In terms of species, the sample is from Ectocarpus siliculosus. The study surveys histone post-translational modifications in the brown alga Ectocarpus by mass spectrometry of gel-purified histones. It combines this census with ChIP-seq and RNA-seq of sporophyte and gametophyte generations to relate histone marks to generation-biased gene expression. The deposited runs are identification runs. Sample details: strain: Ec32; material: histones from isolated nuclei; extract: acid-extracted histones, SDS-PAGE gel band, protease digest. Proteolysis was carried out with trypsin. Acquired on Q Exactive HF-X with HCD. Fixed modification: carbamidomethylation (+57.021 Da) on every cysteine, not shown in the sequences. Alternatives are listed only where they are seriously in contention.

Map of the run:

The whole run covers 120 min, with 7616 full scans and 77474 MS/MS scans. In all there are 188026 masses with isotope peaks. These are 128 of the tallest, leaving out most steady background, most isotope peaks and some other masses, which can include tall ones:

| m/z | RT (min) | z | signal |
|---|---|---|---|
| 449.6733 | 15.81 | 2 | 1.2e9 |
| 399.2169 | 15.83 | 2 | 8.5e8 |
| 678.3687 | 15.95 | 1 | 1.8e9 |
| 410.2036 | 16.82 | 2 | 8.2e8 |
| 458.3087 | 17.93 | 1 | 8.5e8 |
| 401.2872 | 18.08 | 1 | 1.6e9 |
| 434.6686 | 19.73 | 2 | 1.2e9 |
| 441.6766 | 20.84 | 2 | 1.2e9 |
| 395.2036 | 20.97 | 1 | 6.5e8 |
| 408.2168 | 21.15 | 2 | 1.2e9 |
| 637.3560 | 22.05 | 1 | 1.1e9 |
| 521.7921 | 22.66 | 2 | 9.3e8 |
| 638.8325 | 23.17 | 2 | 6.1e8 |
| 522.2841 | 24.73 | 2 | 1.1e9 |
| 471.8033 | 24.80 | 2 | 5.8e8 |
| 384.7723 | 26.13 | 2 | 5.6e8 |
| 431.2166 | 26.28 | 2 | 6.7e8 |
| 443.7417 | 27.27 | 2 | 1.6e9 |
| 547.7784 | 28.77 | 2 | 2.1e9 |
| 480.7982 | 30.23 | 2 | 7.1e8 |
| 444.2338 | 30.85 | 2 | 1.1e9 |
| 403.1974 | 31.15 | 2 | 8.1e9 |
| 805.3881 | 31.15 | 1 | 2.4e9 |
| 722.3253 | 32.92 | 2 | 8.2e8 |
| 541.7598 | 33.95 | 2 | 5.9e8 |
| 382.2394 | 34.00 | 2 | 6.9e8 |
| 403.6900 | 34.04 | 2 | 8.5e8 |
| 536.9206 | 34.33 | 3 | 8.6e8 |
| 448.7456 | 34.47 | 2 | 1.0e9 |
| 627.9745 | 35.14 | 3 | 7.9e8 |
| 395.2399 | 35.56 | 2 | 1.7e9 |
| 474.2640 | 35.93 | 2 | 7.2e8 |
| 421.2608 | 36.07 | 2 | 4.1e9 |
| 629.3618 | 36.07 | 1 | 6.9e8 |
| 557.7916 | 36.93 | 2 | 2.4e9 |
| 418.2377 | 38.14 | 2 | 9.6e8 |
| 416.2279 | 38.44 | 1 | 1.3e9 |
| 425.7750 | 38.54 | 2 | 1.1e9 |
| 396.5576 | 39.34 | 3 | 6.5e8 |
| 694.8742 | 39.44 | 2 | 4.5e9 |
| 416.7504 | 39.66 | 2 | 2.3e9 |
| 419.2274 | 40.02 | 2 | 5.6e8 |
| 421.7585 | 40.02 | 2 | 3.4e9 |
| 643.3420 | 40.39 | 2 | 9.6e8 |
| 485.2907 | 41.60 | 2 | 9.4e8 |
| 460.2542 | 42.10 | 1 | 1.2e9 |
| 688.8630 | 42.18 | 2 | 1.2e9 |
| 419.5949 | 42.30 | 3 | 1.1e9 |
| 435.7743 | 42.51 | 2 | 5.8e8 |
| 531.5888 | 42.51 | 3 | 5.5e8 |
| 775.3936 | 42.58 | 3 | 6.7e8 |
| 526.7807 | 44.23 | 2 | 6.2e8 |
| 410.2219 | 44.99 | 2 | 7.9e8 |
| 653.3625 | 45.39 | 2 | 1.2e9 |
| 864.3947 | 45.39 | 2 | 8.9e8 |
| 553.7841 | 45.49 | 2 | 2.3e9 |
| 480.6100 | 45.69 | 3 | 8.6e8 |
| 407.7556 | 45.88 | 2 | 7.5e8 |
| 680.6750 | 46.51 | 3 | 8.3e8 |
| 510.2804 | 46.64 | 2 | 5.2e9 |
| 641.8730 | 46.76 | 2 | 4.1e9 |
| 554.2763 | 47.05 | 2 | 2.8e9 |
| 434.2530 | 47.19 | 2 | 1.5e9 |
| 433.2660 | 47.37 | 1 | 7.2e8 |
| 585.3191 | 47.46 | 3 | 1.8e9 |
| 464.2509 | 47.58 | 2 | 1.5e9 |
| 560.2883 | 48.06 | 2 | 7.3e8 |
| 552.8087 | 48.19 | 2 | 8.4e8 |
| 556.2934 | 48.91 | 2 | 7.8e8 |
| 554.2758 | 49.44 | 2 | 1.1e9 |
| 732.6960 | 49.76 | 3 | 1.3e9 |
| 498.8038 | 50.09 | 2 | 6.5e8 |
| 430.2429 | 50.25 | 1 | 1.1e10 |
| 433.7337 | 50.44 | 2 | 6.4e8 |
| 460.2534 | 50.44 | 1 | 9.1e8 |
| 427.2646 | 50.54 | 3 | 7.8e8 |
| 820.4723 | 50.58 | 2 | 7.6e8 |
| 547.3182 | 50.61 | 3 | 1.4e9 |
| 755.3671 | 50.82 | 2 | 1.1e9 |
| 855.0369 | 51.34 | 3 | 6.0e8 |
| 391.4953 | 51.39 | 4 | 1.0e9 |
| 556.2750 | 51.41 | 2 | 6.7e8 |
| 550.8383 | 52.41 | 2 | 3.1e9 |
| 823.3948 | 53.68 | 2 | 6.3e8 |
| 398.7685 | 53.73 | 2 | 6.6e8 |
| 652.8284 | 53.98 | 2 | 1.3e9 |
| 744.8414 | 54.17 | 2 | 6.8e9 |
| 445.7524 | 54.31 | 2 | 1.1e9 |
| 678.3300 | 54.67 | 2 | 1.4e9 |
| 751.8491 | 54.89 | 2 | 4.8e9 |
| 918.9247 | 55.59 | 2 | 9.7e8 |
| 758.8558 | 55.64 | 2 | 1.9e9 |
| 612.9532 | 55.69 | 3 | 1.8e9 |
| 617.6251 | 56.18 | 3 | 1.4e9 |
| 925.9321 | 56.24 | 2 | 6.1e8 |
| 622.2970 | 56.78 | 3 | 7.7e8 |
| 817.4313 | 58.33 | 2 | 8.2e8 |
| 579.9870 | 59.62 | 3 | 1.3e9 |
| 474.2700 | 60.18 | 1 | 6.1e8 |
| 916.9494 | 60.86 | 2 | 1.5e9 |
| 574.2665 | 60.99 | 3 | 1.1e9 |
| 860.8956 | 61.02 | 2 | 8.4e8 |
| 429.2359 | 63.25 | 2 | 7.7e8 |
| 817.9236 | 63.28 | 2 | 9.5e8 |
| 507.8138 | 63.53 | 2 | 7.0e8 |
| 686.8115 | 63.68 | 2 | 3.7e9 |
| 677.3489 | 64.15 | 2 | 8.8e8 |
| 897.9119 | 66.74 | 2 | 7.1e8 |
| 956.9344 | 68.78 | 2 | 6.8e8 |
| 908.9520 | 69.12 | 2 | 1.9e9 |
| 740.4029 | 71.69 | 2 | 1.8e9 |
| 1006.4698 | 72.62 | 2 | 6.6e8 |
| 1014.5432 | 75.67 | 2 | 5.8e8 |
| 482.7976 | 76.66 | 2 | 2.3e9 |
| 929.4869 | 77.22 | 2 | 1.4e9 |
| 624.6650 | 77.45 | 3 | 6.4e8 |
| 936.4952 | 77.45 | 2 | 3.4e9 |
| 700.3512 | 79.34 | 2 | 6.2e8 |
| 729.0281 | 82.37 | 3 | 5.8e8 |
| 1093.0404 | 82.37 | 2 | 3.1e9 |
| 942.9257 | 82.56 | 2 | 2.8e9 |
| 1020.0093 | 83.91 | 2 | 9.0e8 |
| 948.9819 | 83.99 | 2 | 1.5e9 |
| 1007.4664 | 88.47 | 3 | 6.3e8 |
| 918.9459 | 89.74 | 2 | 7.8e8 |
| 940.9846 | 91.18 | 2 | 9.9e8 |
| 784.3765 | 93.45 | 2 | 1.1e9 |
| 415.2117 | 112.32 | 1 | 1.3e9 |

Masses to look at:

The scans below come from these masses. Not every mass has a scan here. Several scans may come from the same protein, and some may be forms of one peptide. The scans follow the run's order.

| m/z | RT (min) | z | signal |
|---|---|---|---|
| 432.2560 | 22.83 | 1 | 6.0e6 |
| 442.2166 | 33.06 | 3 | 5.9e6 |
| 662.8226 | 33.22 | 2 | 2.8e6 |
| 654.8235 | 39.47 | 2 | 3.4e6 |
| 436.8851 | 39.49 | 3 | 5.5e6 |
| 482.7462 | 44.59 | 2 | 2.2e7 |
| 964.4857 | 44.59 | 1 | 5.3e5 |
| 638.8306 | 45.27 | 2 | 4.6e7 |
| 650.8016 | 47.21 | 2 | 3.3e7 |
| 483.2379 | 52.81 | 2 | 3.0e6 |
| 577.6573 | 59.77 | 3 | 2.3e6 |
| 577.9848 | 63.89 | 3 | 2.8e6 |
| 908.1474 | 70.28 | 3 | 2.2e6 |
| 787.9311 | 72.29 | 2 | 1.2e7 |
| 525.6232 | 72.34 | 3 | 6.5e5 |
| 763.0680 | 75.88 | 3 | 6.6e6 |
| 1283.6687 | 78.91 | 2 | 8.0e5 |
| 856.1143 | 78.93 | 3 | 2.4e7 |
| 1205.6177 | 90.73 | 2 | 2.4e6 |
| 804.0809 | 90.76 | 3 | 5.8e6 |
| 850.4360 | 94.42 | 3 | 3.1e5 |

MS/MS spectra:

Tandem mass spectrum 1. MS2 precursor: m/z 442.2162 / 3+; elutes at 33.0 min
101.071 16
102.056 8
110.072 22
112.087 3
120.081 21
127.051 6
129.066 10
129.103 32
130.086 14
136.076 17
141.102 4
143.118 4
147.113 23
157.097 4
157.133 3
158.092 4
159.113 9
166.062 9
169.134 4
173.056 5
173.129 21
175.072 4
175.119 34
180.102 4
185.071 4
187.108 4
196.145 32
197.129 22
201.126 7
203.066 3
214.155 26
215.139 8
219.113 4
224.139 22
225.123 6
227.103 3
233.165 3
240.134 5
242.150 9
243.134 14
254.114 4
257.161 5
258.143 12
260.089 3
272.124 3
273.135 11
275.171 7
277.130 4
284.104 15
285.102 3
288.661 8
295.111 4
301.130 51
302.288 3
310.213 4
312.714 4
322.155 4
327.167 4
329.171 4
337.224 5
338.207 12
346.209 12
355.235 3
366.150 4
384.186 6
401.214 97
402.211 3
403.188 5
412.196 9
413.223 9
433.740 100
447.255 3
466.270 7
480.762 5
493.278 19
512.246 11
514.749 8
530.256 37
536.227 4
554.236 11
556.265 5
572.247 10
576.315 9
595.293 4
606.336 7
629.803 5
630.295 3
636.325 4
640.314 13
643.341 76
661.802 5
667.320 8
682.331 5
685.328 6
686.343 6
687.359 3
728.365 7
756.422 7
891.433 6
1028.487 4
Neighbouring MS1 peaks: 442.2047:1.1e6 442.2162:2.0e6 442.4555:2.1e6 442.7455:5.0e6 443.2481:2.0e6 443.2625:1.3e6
Top hit: YHPSSIM[Oxidation]FAQK - secure, 99%
Assignments:
m/z 101.071: Imm-Q
m/z 110.072: Imm-H
m/z 120.081: Imm-F
m/z 129.103: y1-H2O
m/z 130.086: y1-NH3
m/z 136.076: Imm-Y
m/z 147.113: y1
m/z 254.114: internal PSS-H2O
m/z 257.161: y2-H2O
m/z 258.143: y2-NH3
m/z 272.124: internal PSS
m/z 273.135: a2
m/z 275.171: y2
m/z 301.130: b2
m/z 346.209: y3
m/z 366.150: internal M[Oxidation]FA
m/z 493.278: y4
m/z 554.236: b5-H2O
m/z 572.247: b5
m/z 576.315: y5-CH4SO
m/z 640.314: y5
m/z 667.320: b6-H2O
m/z 685.328: b6
Further peaks fit a co-eluting peptide: QLLEPER [z=2] - y1 175.119, b2 242.150, b3 355.235, y3 401.214, y4 530.256, y5 643.341, y6 756.422

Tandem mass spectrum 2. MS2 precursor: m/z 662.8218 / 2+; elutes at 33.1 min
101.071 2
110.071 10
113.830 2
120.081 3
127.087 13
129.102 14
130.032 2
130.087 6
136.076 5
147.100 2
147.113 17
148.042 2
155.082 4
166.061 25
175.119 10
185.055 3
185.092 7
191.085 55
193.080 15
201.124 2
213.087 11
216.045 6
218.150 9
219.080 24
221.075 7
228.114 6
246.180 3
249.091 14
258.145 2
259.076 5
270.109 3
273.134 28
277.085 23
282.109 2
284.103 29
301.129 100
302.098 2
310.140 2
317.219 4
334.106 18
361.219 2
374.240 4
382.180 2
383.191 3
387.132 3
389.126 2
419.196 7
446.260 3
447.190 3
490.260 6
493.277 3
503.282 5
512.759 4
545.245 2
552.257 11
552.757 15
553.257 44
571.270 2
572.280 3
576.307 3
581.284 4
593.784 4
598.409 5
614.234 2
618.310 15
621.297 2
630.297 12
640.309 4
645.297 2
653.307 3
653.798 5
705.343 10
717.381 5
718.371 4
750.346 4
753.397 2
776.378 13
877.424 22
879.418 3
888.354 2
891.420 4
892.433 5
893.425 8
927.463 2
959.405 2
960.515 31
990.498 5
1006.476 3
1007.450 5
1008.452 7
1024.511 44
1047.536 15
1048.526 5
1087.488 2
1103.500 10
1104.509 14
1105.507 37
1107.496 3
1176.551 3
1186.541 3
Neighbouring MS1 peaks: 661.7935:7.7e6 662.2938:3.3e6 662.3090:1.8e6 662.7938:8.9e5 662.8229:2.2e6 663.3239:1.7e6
Same neutral mass as scan 1, in a different charge state and at about the same time. Shared peaks include scan 1's b2, y1, y4 and y5.
Top hit: YHPSSIM[Oxidation]FAQK - probable, 95%
Assignments:
m/z 101.071: Imm-Q
m/z 110.071: Imm-H
m/z 120.081: Imm-F
m/z 129.102: y1-H2O
m/z 130.087: y1-NH3
m/z 136.076: Imm-Y
m/z 147.113: y1
m/z 258.145: y2-NH3
m/z 273.134: a2
m/z 301.129: b2
m/z 493.277: y4
m/z 512.759: y9²⁺
m/z 572.280: y10-H2O²⁺
m/z 581.284: y10²⁺
m/z 640.309: y5
m/z 753.397: y6
m/z 927.463: y8
m/z 960.515: y9-CH4SO
m/z 1024.511: y9
Further peaks fit a co-eluting peptide: M[Oxidation]EGLTASDEGAVK [z=2] - y2 246.180, b2 277.085, y3 317.219, b3 334.106, y4 374.240, b4 447.190, y5 503.282, y6 618.310, y7 705.343, y8 776.378, y9 877.424, y11 1047.536

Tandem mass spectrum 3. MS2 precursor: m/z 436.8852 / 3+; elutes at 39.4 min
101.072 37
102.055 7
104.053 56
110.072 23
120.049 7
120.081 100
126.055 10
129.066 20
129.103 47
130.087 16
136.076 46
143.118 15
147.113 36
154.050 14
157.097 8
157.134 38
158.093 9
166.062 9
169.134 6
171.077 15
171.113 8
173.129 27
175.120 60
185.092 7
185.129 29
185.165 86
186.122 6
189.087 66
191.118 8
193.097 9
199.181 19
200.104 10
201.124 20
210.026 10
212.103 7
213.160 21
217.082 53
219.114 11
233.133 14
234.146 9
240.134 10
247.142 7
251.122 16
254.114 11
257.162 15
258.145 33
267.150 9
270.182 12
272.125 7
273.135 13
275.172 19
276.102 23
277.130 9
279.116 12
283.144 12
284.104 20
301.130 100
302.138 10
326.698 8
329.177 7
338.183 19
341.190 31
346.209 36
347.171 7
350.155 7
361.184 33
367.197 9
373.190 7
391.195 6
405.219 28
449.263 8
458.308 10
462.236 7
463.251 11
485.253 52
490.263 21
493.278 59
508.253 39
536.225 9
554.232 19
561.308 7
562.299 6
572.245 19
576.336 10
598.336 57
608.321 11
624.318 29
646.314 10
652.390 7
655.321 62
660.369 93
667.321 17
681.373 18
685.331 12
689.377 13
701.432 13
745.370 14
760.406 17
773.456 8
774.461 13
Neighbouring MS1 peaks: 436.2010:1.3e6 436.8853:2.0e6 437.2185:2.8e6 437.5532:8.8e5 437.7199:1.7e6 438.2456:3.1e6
Against scan 1, the neutral mass is about 15.99 Da lighter. The peaks in common include scan 1's b2, b5, b6, y1, y2, y3 and y4. Moved by the same mass: scan 1's y5 to 624.318.
Top hit: YHPSSIMFAQK - secure, 99%
Assignments:
m/z 101.072: Imm-Q
m/z 104.053: Imm-M
m/z 110.072: Imm-H
m/z 120.081: Imm-F
m/z 129.103: y1-H2O
m/z 130.087: y1-NH3
m/z 136.076: Imm-Y
m/z 147.113: y1
m/z 247.142: y4²⁺
m/z 254.114: internal PSS-H2O
m/z 257.162: y2-H2O
m/z 258.145: y2-NH3
m/z 272.125: internal PSS
m/z 273.135: a2
m/z 275.172: y2
m/z 301.130: b2
m/z 346.209: y3
m/z 347.171: internal FAQ
m/z 350.155: internal MFA
m/z 493.278: y4
m/z 554.232: b5-H2O
m/z 572.245: b5
m/z 624.318: y5
m/z 667.321: b6-H2O
m/z 685.331: b6

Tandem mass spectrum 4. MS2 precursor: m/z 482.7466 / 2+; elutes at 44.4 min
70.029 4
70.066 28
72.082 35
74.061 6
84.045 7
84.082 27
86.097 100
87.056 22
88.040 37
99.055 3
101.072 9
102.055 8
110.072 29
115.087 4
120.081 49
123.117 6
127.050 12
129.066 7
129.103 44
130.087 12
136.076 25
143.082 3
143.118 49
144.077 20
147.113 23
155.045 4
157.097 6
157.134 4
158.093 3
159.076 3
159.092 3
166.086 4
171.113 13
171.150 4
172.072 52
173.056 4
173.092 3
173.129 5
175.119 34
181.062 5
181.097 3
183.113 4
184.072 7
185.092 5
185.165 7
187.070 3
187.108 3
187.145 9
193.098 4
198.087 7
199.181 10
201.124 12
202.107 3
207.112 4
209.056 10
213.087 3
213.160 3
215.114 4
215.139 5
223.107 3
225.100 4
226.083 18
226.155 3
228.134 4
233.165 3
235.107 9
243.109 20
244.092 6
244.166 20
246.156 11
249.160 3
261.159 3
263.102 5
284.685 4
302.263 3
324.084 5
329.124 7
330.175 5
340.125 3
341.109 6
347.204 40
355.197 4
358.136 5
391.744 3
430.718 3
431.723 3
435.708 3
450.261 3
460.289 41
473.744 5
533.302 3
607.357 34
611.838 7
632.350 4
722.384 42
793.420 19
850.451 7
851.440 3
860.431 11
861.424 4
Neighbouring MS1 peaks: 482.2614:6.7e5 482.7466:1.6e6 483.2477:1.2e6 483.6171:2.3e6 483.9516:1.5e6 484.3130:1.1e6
Top hit: NGADFLTAR - secure, 99%
Assignments:
m/z 74.061: Imm-T
m/z 86.097: Imm-L/I
m/z 87.056: a1
m/z 88.040: Imm-D
m/z 101.072: internal GA-CO
m/z 120.081: Imm-F
m/z 129.066: internal GA
m/z 144.077: a2
m/z 155.045: b2-NH3
m/z 158.093: y1-NH3
m/z 159.076: internal AD-CO
m/z 172.072: b2
m/z 173.092: internal TA
m/z 175.119: y1
m/z 187.070: internal AD
m/z 187.145: internal LT-CO
m/z 215.114: a3
m/z 215.139: internal LT
m/z 225.100: b3-H2O
m/z 226.083: b3-NH3
m/z 233.165: internal FL-CO
m/z 235.107: internal DF-CO
m/z 243.109: b3
m/z 244.092: internal GAD
m/z 246.156: y2
m/z 261.159: internal FL
m/z 263.102: internal DF
m/z 330.175: y3-NH3
m/z 340.125: b4-H2O
m/z 341.109: b4-NH3
m/z 347.204: y3
m/z 358.136: b4
m/z 460.289: y4
m/z 473.744: precursor-H2O²⁺
m/z 607.357: y5
m/z 722.384: y6
m/z 793.420: y7
m/z 850.451: y8

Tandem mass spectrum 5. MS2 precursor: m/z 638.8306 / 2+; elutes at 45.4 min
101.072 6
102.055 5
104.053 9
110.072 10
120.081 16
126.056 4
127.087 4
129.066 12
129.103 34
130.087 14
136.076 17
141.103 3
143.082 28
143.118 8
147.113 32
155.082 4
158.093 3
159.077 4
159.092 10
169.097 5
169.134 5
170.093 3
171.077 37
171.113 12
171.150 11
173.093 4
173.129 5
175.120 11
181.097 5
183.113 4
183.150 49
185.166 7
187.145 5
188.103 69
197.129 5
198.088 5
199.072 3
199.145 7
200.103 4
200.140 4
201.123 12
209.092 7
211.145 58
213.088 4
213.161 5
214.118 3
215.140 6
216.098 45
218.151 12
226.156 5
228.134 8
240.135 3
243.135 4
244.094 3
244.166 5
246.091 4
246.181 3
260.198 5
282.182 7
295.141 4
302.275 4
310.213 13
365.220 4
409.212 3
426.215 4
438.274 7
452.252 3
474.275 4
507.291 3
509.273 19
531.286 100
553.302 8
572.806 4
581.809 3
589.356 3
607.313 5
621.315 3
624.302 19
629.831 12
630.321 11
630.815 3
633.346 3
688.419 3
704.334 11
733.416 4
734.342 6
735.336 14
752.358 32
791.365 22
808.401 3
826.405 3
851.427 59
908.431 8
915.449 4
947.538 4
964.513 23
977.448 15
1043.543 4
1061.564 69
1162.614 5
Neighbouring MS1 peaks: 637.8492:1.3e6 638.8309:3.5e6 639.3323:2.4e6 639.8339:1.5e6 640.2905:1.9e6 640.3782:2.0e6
Top hit: NTPLVQDGSFAK - secure, 99%
Assignments:
m/z 101.072: Imm-Q
m/z 120.081: Imm-F
m/z 129.103: y1-H2O
m/z 130.087: y1-NH3
m/z 147.113: y1
m/z 183.150: internal PL-CO
m/z 185.166: internal LV-CO
m/z 188.103: a2
m/z 198.088: b2-H2O
m/z 199.072: b2-NH3
m/z 200.140: y2-H2O
m/z 201.123: y2-NH3
m/z 211.145: internal PL
m/z 213.161: internal LV
m/z 216.098: b2
m/z 218.151: y2
m/z 228.134: internal VQ
m/z 244.094: internal QD
m/z 295.141: b3-H2O
m/z 310.213: internal PLV
m/z 365.220: y3
m/z 409.212: b4-NH3
m/z 426.215: y8²⁺
m/z 438.274: internal PLVQ
m/z 452.252: y4
m/z 507.291: b5-H2O
m/z 509.273: y5
m/z 531.286: y10²⁺
m/z 553.302: internal PLVQD
m/z 572.806: y11-H2O²⁺
m/z 581.809: y11²⁺
m/z 624.302: y6
m/z 629.831: precursor-H2O²⁺
m/z 630.321: precursor-NH3²⁺
m/z 734.342: y7-H2O
m/z 735.336: y7-NH3
m/z 752.358: y7
m/z 851.427: y8
m/z 964.513: y9
m/z 1061.564: y10
m/z 1162.614: y11

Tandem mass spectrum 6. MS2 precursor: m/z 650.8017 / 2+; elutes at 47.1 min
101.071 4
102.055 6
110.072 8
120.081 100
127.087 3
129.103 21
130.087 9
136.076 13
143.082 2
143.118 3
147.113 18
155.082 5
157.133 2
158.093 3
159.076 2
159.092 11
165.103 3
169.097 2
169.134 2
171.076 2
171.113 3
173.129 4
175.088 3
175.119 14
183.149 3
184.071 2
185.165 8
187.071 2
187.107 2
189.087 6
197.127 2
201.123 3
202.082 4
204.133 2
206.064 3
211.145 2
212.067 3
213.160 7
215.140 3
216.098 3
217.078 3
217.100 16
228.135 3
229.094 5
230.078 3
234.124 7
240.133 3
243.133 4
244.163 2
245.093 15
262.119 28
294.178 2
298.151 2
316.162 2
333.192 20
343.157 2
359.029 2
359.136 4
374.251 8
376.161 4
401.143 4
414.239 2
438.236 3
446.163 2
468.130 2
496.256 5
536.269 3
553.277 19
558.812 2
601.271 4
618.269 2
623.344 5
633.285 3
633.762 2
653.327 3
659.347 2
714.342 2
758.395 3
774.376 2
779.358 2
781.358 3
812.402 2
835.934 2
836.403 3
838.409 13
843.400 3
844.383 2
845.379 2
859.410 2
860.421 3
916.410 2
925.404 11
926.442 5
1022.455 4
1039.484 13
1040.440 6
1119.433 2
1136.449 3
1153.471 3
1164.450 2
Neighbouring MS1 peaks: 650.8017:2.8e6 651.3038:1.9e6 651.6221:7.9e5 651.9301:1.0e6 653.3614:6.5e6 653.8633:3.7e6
Top hit: FNNSGEVGYWK - secure, 99%
Assignments:
m/z 102.055: Imm-E
m/z 120.081: Imm-F
m/z 129.103: y1-H2O
m/z 130.087: y1-NH3
m/z 136.076: Imm-Y
m/z 147.113: y1
m/z 159.076: internal GE-CO
m/z 159.092: Imm-W
m/z 184.071: internal NS-H2O
m/z 187.071: internal GE
m/z 202.082: internal NS
m/z 229.094: internal NN
m/z 234.124: a2
m/z 245.093: b2-NH3
m/z 262.119: b2
m/z 333.192: y2
m/z 359.136: b3-NH3
m/z 376.161: b3
m/z 446.163: b4-NH3
m/z 496.256: y3
m/z 553.277: y4
m/z 838.409: y7
m/z 1022.455: y9-NH3
m/z 1039.484: y9

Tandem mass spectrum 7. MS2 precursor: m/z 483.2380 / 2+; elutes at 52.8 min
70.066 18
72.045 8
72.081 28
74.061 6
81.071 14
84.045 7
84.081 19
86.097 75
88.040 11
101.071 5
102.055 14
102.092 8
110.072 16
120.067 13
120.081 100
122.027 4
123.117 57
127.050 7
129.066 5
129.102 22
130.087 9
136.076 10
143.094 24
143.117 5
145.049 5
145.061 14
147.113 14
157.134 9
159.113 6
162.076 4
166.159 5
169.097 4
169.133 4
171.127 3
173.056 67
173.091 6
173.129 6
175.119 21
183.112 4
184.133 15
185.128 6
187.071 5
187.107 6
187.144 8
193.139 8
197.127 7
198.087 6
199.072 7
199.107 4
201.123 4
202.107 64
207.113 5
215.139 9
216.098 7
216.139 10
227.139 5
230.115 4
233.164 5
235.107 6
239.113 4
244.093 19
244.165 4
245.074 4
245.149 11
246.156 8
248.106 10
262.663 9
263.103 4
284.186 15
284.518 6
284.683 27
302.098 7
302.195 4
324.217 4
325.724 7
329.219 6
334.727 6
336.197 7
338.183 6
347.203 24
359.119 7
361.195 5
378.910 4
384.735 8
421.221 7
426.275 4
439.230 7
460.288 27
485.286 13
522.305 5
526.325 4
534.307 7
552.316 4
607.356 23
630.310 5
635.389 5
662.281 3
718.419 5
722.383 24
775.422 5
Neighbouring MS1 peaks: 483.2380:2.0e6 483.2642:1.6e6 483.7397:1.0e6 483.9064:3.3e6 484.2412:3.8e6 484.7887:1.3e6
Compared with scan 4, this peptide measures about 0.98 Da heavier. The peaks in common include scan 4's y1, y2, y3, y4, y5 and y6. Shifted by that mass: that scan's b2 to 173.056, b3 to 244.093, b4 to 359.119.
Top hit: N[Deamidated]GADFLTAR - secure, 98%
Assignments:
m/z 74.061: Imm-T
m/z 86.097: Imm-L/I
m/z 88.040: a1
m/z 120.081: Imm-F
m/z 145.061: a2
m/z 173.056: b2
m/z 175.119: y1
m/z 216.098: a3
m/z 244.093: b3
m/z 246.156: y2
m/z 347.203: y3
m/z 359.119: b4
m/z 460.288: y4
m/z 607.356: y5
m/z 722.383: y6

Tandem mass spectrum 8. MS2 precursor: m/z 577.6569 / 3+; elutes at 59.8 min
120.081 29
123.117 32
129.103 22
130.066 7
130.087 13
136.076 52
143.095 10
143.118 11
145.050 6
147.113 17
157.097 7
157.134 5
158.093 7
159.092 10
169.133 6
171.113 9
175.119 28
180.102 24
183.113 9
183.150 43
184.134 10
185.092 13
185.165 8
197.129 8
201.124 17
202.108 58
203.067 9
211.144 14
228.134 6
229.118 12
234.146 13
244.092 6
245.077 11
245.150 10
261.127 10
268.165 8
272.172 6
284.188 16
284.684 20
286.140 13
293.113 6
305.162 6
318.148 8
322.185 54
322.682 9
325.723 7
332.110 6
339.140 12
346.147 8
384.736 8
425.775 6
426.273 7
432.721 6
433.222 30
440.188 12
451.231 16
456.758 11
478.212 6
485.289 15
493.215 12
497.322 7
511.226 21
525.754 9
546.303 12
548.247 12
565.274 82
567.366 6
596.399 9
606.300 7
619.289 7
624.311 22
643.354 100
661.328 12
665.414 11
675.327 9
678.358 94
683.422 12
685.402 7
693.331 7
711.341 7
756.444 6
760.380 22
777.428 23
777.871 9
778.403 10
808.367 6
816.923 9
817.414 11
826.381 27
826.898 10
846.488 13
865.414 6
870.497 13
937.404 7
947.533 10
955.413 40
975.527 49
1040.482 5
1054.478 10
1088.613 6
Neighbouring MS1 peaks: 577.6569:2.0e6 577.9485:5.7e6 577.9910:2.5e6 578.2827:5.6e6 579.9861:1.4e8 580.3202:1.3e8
Top hit: RNLIVSYEIPISNGR - secure, 99%
Assignments:
m/z 136.076: Imm-Y
m/z 158.093: y1-NH3
m/z 175.119: y1
m/z 322.185: y6²⁺
m/z 433.222: y4
m/z 497.322: b4
m/z 546.303: y5
m/z 596.399: b5
m/z 643.354: y6
m/z 665.414: b6-H2O
m/z 683.422: b6
m/z 756.444: y7
m/z 846.488: b7
m/z 947.533: a8
m/z 975.527: b8
m/z 1088.613: b9

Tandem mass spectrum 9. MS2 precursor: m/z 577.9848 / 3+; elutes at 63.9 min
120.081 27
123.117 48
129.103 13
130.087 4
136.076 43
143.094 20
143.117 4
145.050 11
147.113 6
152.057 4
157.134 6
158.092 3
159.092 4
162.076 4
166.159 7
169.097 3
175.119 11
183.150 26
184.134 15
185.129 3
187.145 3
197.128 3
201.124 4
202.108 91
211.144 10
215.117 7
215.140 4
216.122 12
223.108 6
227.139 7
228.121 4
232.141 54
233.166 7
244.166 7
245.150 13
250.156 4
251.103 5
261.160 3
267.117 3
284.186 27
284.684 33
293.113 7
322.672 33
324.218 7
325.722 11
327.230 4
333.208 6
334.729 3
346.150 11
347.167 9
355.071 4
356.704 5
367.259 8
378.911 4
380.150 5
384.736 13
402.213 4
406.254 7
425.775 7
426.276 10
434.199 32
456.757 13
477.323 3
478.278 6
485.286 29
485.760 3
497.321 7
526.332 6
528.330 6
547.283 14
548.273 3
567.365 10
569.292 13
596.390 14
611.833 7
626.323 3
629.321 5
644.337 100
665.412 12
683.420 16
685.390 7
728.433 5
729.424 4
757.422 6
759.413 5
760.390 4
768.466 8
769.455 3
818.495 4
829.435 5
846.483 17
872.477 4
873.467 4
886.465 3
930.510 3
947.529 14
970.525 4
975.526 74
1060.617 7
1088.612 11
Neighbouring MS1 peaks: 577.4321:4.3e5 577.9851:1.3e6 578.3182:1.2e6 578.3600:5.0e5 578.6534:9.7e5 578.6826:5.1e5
Against scan 8, the neutral mass is about 0.98 Da heavier. Shared peaks include scan 8's b4, b5, b6, b7, b8, b9 and y1. Moved by the same mass, divided by the ion's charge: scan 8's y4 to 434.199, y5 to 547.283, y6 to 644.337, y6²⁺ to 322.672, y7 to 757.422.
Top hit: RNLIVSYEIPISN[Deamidated]GR - secure, 99%
Assignments:
m/z 136.076: Imm-Y
m/z 158.092: y1-NH3
m/z 175.119: y1
m/z 215.117: y2-NH3
m/z 232.141: y2
m/z 322.672: y6²⁺
m/z 333.208: b6-H2O²⁺
m/z 347.167: y3
m/z 434.199: y4
m/z 497.321: b4
m/z 547.283: y5
m/z 596.390: b5
m/z 626.323: y6-H2O
m/z 644.337: y6
m/z 665.412: b6-H2O
m/z 683.420: b6
m/z 757.422: y7
m/z 846.483: b7
m/z 886.465: y8
m/z 947.529: a8
m/z 975.526: b8
m/z 1060.617: a9
m/z 1088.612: b9

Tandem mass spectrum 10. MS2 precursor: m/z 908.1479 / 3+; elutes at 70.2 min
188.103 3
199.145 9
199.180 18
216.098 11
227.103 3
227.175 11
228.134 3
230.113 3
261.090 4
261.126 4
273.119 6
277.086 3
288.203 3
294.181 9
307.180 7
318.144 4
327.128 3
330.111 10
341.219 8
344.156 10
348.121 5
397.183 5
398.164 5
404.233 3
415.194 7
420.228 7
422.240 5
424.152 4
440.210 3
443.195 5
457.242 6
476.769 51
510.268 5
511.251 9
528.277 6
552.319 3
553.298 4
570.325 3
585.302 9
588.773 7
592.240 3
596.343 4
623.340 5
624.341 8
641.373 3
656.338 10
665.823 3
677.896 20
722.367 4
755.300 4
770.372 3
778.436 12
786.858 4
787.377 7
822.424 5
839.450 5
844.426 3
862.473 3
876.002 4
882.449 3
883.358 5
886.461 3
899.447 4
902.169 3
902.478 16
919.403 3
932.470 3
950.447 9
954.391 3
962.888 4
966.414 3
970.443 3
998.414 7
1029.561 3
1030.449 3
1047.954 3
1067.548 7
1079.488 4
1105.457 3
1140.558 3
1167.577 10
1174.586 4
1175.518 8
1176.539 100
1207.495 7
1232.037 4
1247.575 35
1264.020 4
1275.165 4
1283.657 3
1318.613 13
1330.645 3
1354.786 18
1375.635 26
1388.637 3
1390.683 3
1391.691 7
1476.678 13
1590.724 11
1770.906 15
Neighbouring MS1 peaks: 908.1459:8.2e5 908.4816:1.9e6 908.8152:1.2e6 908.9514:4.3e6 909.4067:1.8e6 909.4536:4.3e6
Top hit: RQSPLGNEGIDYLVLDIPEQGPRR - probable, 90%
Assignments:
m/z 307.180: y5²⁺
m/z 420.228: y7²⁺
m/z 476.769: y8²⁺
m/z 665.823: b12²⁺
m/z 722.367: b13²⁺
m/z 778.436: y13²⁺
m/z 822.424: y7-NH3
m/z 839.450: y7
m/z 882.449: b8
m/z 902.478: precursor-NH3³⁺
m/z 1067.548: y9
m/z 1167.577: b11
m/z 1275.165: y23-NH3²⁺
m/z 1283.657: y23²⁺
m/z 1330.645: b12
m/z 1770.906: b16
Further peaks fit a co-eluting peptide: LINTGAAPEYMAYQFK [z=2] - b2 227.175, y2 294.181, b3 341.219, y3 422.240, b6 570.325, y4 585.302, y5 656.338, y6 787.377, y7 950.447, y8 1079.488, y9 1176.539, y10 1247.575, y11 1318.613, y12 1375.635, y13 1476.678, y14 1590.724

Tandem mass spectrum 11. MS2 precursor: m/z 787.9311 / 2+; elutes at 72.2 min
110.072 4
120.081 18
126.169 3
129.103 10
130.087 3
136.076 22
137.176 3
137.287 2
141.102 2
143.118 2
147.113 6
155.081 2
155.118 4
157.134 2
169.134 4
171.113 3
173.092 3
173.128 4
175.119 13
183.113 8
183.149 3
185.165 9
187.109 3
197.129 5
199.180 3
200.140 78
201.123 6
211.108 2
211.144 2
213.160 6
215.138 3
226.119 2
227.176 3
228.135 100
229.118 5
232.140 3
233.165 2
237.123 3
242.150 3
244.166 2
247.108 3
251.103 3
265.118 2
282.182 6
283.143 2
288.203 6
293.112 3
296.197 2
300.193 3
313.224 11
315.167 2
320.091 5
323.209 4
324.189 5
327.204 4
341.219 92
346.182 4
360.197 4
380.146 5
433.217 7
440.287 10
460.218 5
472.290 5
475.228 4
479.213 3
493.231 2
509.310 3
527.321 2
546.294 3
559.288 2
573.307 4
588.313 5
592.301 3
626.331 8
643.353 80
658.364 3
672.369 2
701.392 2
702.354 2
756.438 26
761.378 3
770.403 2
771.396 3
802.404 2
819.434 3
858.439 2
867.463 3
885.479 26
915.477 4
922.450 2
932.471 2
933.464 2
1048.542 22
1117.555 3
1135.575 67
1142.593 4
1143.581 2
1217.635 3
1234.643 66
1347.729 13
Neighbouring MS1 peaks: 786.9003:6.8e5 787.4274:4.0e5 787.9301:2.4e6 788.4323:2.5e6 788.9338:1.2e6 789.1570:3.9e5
Compared with scan 8, the neutral mass is about 156.10 Da lighter. Recurring here: scan 8's y1, y4, y5, y6 and y7. Shifted by that mass: that scan's b4 to 341.219 (b3 here), b5 to 440.287 (b4 here), b6 to 527.321 (b5 here).
Top hit: NLIVSYEIPISNGR - secure, 99%
Assignments:
m/z 136.076: Imm-Y
m/z 173.128: internal IS-CO
m/z 175.119: y1
m/z 183.113: internal IS-H2O
m/z 183.149: internal IP-CO
m/z 185.165: internal IV-CO
m/z 187.109: internal VS
m/z 199.180: internal LI-CO
m/z 200.140: a2
m/z 201.123: internal IS
m/z 211.108: b2-NH3
m/z 211.144: internal IP
m/z 213.160: internal IV
m/z 227.176: internal LI
m/z 228.135: b2
m/z 232.140: y2
m/z 251.103: internal SY
m/z 265.118: internal YE-CO
m/z 282.182: internal IVS-H2O
m/z 293.112: internal YE
m/z 300.193: internal IVS
m/z 313.224: a3
m/z 315.167: internal ISN
m/z 323.209: b3-H2O
m/z 324.189: b3-NH3
m/z 341.219: b3
m/z 346.182: y3
m/z 380.146: internal SYE
m/z 433.217: y4
m/z 440.287: b4
m/z 479.213: internal VSYE
m/z 493.231: internal SYEI
m/z 509.310: b5-H2O
m/z 527.321: b5
m/z 546.294: y5
m/z 559.288: y10-H2O²⁺
m/z 626.331: y6-NH3
m/z 643.353: y6
m/z 672.369: b6-H2O
m/z 756.438: y7
m/z 802.404: b7-NH3
m/z 867.463: y8-H2O
m/z 885.479: y8
m/z 915.477: b8-NH3
m/z 1048.542: y9
m/z 1117.555: y10-H2O
m/z 1135.575: y10
m/z 1234.643: y11
m/z 1347.729: y12

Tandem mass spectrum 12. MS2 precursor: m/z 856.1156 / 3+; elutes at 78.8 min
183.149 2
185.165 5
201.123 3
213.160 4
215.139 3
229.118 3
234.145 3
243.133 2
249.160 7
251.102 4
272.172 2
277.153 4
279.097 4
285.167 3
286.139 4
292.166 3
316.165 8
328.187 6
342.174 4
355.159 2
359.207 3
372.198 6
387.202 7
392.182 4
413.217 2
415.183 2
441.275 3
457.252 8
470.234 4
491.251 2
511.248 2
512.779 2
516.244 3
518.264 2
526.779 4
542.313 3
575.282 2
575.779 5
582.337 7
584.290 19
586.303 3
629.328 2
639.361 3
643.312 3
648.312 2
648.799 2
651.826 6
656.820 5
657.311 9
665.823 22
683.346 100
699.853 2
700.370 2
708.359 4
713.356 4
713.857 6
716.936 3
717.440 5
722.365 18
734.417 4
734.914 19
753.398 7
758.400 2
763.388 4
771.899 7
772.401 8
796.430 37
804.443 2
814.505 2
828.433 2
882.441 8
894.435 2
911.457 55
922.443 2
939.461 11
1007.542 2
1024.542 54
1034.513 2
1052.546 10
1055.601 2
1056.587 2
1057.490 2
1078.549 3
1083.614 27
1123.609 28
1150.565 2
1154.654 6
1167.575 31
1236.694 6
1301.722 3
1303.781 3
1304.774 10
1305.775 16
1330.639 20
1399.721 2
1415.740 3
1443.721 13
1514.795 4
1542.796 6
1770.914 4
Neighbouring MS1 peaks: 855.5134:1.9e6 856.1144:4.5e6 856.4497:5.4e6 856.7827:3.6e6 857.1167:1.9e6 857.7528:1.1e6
Relative to scan 10, the neutral mass is about 156.10 Da lighter. Recurring here: scan 10's b8, b11, b12, b12²⁺, b13²⁺ and b16. Moved by the same mass, divided by the ion's charge: scan 10's y7 to 683.346 (y6 here), y7²⁺ to 342.174 (y6²⁺ here), y9 to 911.457 (y8 here).
Top hit: RQSPLGNEGIDYLVLDIPEQGPR - secure, 99%
Assignments:
m/z 185.165: internal LV-CO
m/z 201.123: internal ID-CO
m/z 213.160: internal LV
m/z 229.118: internal ID
m/z 249.160: internal YL-CO
m/z 251.102: internal DY-CO
m/z 272.172: y2
m/z 277.153: internal YL
m/z 279.097: internal DY
m/z 285.167: b2
m/z 286.139: internal GID
m/z 328.187: internal VLD
m/z 342.174: y6²⁺
m/z 355.159: internal PEQ
m/z 372.198: b3
m/z 392.182: internal IDY
m/z 415.183: internal EGID
m/z 457.252: y4
m/z 470.234: b9²⁺
m/z 491.251: internal DYLV
m/z 511.248: internal PLGNE
m/z 512.779: y9²⁺
m/z 518.264: b10-NH3²⁺
m/z 526.779: b10²⁺
m/z 575.282: b11-H2O²⁺
m/z 575.779: b11-NH3²⁺
m/z 582.337: b5
m/z 584.290: b11²⁺
m/z 639.361: b6
m/z 656.820: b12-H2O²⁺
m/z 657.311: b12-NH3²⁺
m/z 665.823: b12²⁺
m/z 683.346: y6
m/z 713.356: b13-H2O²⁺
m/z 713.857: b13-NH3²⁺
m/z 722.365: b13²⁺
m/z 753.398: b7
m/z 763.388: b14-NH3²⁺
m/z 771.899: b14²⁺
m/z 772.401: b14²⁺+i
m/z 796.430: y7
m/z 828.433: b15²⁺
m/z 882.441: b8
m/z 894.435: y8-NH3
m/z 911.457: y8
m/z 922.443: b9-NH3
m/z 939.461: b9
m/z 1024.542: y9
m/z 1052.546: b10
m/z 1123.609: y10
m/z 1167.575: b11
m/z 1236.694: y11
m/z 1330.639: b12
m/z 1443.721: b13
m/z 1514.795: y13
m/z 1542.796: b14
m/z 1770.914: b16

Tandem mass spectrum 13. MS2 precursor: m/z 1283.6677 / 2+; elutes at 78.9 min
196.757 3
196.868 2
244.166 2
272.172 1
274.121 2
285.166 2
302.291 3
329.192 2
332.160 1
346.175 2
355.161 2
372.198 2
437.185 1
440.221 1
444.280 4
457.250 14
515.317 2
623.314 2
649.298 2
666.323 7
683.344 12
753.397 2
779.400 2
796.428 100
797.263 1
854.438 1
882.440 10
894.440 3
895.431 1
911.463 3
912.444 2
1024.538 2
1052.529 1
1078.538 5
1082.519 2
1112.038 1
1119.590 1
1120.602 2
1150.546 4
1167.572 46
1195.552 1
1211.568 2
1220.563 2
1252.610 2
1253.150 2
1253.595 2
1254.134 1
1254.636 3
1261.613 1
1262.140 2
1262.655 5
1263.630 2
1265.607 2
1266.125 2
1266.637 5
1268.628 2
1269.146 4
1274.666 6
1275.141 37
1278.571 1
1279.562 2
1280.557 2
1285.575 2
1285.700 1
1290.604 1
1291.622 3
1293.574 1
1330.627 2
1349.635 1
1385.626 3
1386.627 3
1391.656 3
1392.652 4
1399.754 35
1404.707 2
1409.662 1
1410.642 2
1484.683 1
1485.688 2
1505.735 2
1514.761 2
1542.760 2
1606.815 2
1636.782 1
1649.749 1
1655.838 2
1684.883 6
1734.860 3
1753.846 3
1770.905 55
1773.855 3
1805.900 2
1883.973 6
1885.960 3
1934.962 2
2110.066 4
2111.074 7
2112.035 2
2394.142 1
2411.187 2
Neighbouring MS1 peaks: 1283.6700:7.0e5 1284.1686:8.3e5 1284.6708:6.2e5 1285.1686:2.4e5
The same neutral mass as scan 12, in a different charge state and at about the same time. The peaks in common include scan 12's b12, b16, y2, y4, y6, y7, y8 and y9.
Top hit: RQSPLGNEGIDYLVLDIPEQGPR - secure, 99%
Assignments:
m/z 272.172: y2
m/z 285.166: b2
m/z 329.192: y3
m/z 355.161: internal PEQ
m/z 372.198: b3
m/z 440.221: y4-NH3
m/z 457.250: y4
m/z 666.323: y6-NH3
m/z 683.344: y6
m/z 753.397: b7
m/z 779.400: y7-NH3
m/z 796.428: y7
m/z 882.440: b8
m/z 911.463: y8
m/z 1024.538: y9
m/z 1150.546: b11-NH3
m/z 1167.572: b11
m/z 1274.666: precursor-H2O²⁺
m/z 1275.141: precursor-NH3²⁺
m/z 1330.627: b12
m/z 1399.754: y12
m/z 1684.883: y15
m/z 1770.905: b16
m/z 1883.973: b17
m/z 2110.066: b19
m/z 2111.074: b19+i

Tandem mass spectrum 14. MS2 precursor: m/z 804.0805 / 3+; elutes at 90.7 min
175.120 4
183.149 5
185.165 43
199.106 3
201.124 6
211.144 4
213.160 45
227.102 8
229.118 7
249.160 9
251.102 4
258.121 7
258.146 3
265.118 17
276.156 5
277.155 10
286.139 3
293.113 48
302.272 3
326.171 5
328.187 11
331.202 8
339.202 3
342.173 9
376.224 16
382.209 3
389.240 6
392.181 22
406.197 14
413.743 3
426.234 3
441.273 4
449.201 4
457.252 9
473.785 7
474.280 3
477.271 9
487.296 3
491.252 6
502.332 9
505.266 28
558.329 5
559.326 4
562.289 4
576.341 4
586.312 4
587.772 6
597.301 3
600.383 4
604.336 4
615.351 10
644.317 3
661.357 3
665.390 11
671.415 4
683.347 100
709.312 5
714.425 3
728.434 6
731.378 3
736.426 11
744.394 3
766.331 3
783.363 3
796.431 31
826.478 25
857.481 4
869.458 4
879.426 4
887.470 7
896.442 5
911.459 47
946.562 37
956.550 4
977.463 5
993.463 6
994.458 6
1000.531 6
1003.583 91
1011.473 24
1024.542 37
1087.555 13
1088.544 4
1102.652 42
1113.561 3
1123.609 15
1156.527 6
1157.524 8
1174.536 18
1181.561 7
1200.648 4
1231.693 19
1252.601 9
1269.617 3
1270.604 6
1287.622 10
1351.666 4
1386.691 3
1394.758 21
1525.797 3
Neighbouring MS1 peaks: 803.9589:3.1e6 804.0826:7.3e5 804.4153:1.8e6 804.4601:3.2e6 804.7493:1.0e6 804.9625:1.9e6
Compared with scan 13, this peptide measures about 156.10 Da lighter. The peaks in common include that scan's y4, y6, y7, y8 and y9. Shifted by that mass: that scan's b7 to 597.301 (b6 here), b11 to 1011.473 (b10 here), b12 to 1174.536 (b11 here).
Top hit: QSPLGNEGIDYLVLDIPEQGPR - secure, 99%
Assignments:
m/z 175.120: y1
m/z 286.139: internal GID
m/z 326.171: internal DIP
m/z 328.187: internal VLD
m/z 342.173: y6²⁺
m/z 382.209: internal PLGN
m/z 392.181: internal IDY
m/z 426.234: b4
m/z 441.273: internal LVLD
m/z 449.201: internal GIDY
m/z 457.252: y4
m/z 491.252: internal DYLV
m/z 597.301: b6
m/z 683.347: y6
m/z 709.312: b7-NH3
m/z 766.331: b8-NH3
m/z 783.363: b8
m/z 796.431: y7
m/z 879.426: b9-NH3
m/z 896.442: b9
m/z 911.459: y8
m/z 993.463: b10-H2O
m/z 994.458: b10-H2O+i
m/z 1011.473: b10
m/z 1024.542: y9
m/z 1123.609: y10
m/z 1156.527: b11-H2O
m/z 1174.536: b11
m/z 1269.617: b12-H2O
m/z 1270.604: b12-NH3
m/z 1287.622: b12
m/z 1386.691: b13
Further peaks fit a co-eluting peptide: VLYEVGPIAYLIEK [z=2] - b2 213.160, y2 276.156, b3 376.224, y3 389.240, b4 505.266, b5 604.336, b6 661.357, y5 665.390, y6 736.426, y8 946.562, y9 1003.583, y10 1102.652, y11 1231.693, y12 1394.758

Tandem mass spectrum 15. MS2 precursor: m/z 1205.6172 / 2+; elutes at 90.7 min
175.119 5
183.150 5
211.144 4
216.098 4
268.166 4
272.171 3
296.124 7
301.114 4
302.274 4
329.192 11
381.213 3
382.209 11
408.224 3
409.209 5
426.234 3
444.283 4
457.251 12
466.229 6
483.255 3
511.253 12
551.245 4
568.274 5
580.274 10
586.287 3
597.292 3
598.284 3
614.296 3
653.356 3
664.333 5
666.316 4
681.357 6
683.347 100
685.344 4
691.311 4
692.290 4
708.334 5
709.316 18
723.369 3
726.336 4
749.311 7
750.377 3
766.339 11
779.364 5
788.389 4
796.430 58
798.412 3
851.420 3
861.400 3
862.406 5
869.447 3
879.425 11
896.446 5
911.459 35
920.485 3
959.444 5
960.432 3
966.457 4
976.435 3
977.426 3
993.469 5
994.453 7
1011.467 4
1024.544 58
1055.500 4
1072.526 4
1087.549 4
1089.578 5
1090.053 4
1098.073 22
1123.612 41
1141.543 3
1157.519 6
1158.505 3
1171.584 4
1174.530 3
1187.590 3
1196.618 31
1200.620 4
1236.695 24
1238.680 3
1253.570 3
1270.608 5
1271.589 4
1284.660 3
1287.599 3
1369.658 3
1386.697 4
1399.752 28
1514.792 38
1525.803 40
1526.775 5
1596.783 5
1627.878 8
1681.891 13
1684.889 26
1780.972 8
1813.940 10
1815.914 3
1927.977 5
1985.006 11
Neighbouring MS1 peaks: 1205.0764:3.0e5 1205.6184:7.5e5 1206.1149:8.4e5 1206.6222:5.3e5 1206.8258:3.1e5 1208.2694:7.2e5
The same neutral mass as scan 14, in a different charge state and at about the same time. Shared peaks include scan 14's b13, y1, y4, y6, y7, y8, y9 and y10.
Top hit: QSPLGNEGIDYLVLDIPEQGPR - secure, 99%
Assignments:
m/z 175.119: y1
m/z 183.150: internal PL-CO
m/z 211.144: internal PL
m/z 216.098: b2
m/z 268.166: internal PLG
m/z 272.171: y2
m/z 296.124: b3-NH3
m/z 301.114: internal GNE
m/z 329.192: y3
m/z 382.209: internal PLGN
m/z 408.224: b4-H2O
m/z 409.209: b4-NH3
m/z 426.234: b4
m/z 457.251: y4
m/z 466.229: b5-NH3
m/z 483.255: b5
m/z 511.253: internal PLGNE
m/z 568.274: y5-H2O
m/z 580.274: b6-NH3
m/z 586.287: y5
m/z 597.292: b6
m/z 666.316: y6-NH3
m/z 683.347: y6
m/z 708.334: b7-H2O
m/z 709.316: b7-NH3
m/z 726.336: b7
m/z 766.339: b8-NH3
m/z 796.430: y7
m/z 879.425: b9-NH3
m/z 896.446: b9
m/z 911.459: y8
m/z 993.469: b10-H2O
m/z 994.453: b10-NH3
m/z 1011.467: b10
m/z 1024.544: y9
m/z 1098.073: y20²⁺
m/z 1123.612: y10
m/z 1157.519: b11-NH3
m/z 1174.530: b11
m/z 1196.618: precursor-H2O²⁺
m/z 1236.695: y11
m/z 1270.608: b12-NH3
m/z 1287.599: b12
m/z 1369.658: b13-NH3
m/z 1386.697: b13
m/z 1399.752: y12
m/z 1514.792: y13
m/z 1596.783: b15-H2O
m/z 1627.878: y14
m/z 1684.889: y15
m/z 1813.940: y16
m/z 1927.977: y17
m/z 1985.006: y18

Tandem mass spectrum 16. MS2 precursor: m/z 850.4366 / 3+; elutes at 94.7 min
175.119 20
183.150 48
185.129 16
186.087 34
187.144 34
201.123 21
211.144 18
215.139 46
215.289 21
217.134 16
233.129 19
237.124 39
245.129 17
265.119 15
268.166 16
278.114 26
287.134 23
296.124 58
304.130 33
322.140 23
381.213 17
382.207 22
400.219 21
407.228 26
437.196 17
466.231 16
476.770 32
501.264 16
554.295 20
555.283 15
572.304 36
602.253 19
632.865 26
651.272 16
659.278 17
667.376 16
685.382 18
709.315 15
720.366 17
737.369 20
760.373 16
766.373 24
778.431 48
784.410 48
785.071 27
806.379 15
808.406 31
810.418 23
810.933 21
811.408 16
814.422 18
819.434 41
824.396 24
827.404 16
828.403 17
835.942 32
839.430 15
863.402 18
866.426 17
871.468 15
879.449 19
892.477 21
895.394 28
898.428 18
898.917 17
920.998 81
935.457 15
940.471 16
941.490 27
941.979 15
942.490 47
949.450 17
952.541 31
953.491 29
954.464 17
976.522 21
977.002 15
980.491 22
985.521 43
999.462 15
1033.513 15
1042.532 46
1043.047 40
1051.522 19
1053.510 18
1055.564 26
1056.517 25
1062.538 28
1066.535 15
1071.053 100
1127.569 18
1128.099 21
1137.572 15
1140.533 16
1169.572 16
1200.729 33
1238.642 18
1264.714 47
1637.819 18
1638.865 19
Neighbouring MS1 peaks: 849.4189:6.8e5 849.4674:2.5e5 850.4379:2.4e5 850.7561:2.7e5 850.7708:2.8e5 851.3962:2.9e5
Against scan 10, this peptide measures about 173.13 Da lighter. Recurring here: that scan's y8²⁺ and y13²⁺. Shifted by that mass: scan 10's b8 to 709.315 (b7 here).
Top hit: [Gln->pyro-Glu]-QSPLGNEGIDYLVLDIPEQGPRR - probable, 90%
Assignments:
m/z 175.119: y1
m/z 268.166: internal PLG
m/z 278.114: b3-H2O
m/z 296.124: b3
m/z 382.207: internal PLGN
m/z 466.231: b5
m/z 476.770: y8²⁺
m/z 709.315: b7
m/z 778.431: y13²⁺
m/z 835.942: y14²⁺
m/z 920.998: y16²⁺
m/z 952.541: y8
m/z 976.522: y17-H2O²⁺
m/z 977.002: y17-NH3²⁺
m/z 985.521: y17²⁺
m/z 1042.532: y18²⁺
m/z 1062.538: y19-NH3²⁺
m/z 1071.053: y19²⁺

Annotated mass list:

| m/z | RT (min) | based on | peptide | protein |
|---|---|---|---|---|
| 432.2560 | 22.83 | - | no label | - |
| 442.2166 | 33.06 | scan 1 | YHPSSIM[Oxidation]FAQK | Uncharacterized protein (D8LUC9) |
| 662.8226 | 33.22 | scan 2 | YHPSSIM[Oxidation]FAQK | Uncharacterized protein (D8LUC9) |
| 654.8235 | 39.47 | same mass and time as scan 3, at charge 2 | YHPSSIMFAQK | Uncharacterized protein (D8LUC9) |
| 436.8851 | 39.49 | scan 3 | YHPSSIMFAQK | Uncharacterized protein (D8LUC9) |
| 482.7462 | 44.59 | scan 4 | NGADFLTAR | Uncharacterized protein (D8LUC9) |
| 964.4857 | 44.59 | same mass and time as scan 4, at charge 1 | NGADFLTAR | Uncharacterized protein (D8LUC9) |
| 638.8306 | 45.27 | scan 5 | NTPLVQDGSFAK | Uncharacterized protein (D8LUC9) |
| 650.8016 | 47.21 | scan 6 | FNNSGEVGYWK | Uncharacterized protein (D8LUC9) |
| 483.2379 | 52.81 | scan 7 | N[Deamidated]GADFLTAR | Uncharacterized protein (D8LUC9) |
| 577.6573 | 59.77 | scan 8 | RNLIVSYEIPISNGR | Uncharacterized protein (D8LUC9) |
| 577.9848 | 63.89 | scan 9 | RNLIVSYEIPISN[Deamidated]GR | Uncharacterized protein (D8LUC9) |
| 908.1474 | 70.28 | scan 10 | RQSPLGNEGIDYLVLDIPEQGPRR | Uncharacterized protein (D8LUC9) |
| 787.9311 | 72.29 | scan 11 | NLIVSYEIPISNGR | Uncharacterized protein (D8LUC9) |
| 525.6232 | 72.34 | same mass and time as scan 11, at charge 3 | NLIVSYEIPISNGR | Uncharacterized protein (D8LUC9) |
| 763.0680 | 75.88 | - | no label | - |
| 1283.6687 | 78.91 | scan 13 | RQSPLGNEGIDYLVLDIPEQGPR | Uncharacterized protein (D8LUC9) |
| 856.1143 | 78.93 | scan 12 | RQSPLGNEGIDYLVLDIPEQGPR | Uncharacterized protein (D8LUC9) |
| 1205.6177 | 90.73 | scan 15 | QSPLGNEGIDYLVLDIPEQGPR | Uncharacterized protein (D8LUC9) |
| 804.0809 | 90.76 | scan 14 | QSPLGNEGIDYLVLDIPEQGPR | Uncharacterized protein (D8LUC9) |
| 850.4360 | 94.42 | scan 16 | [Gln->pyro-Glu]-QSPLGNEGIDYLVLDIPEQGPRR | Uncharacterized protein (D8LUC9) |

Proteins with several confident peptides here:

- Scans 1, 2, 3, 4, 5, 6, 7, 8, 9, 10, 11, 12, 13, 14, 15 and 16: 10 peptides of Uncharacterized protein (Esi_0099_0098, D8LUC9). These scans cover residues 13-24, 42-50, 57-67 and 79-127 of its 170 residues.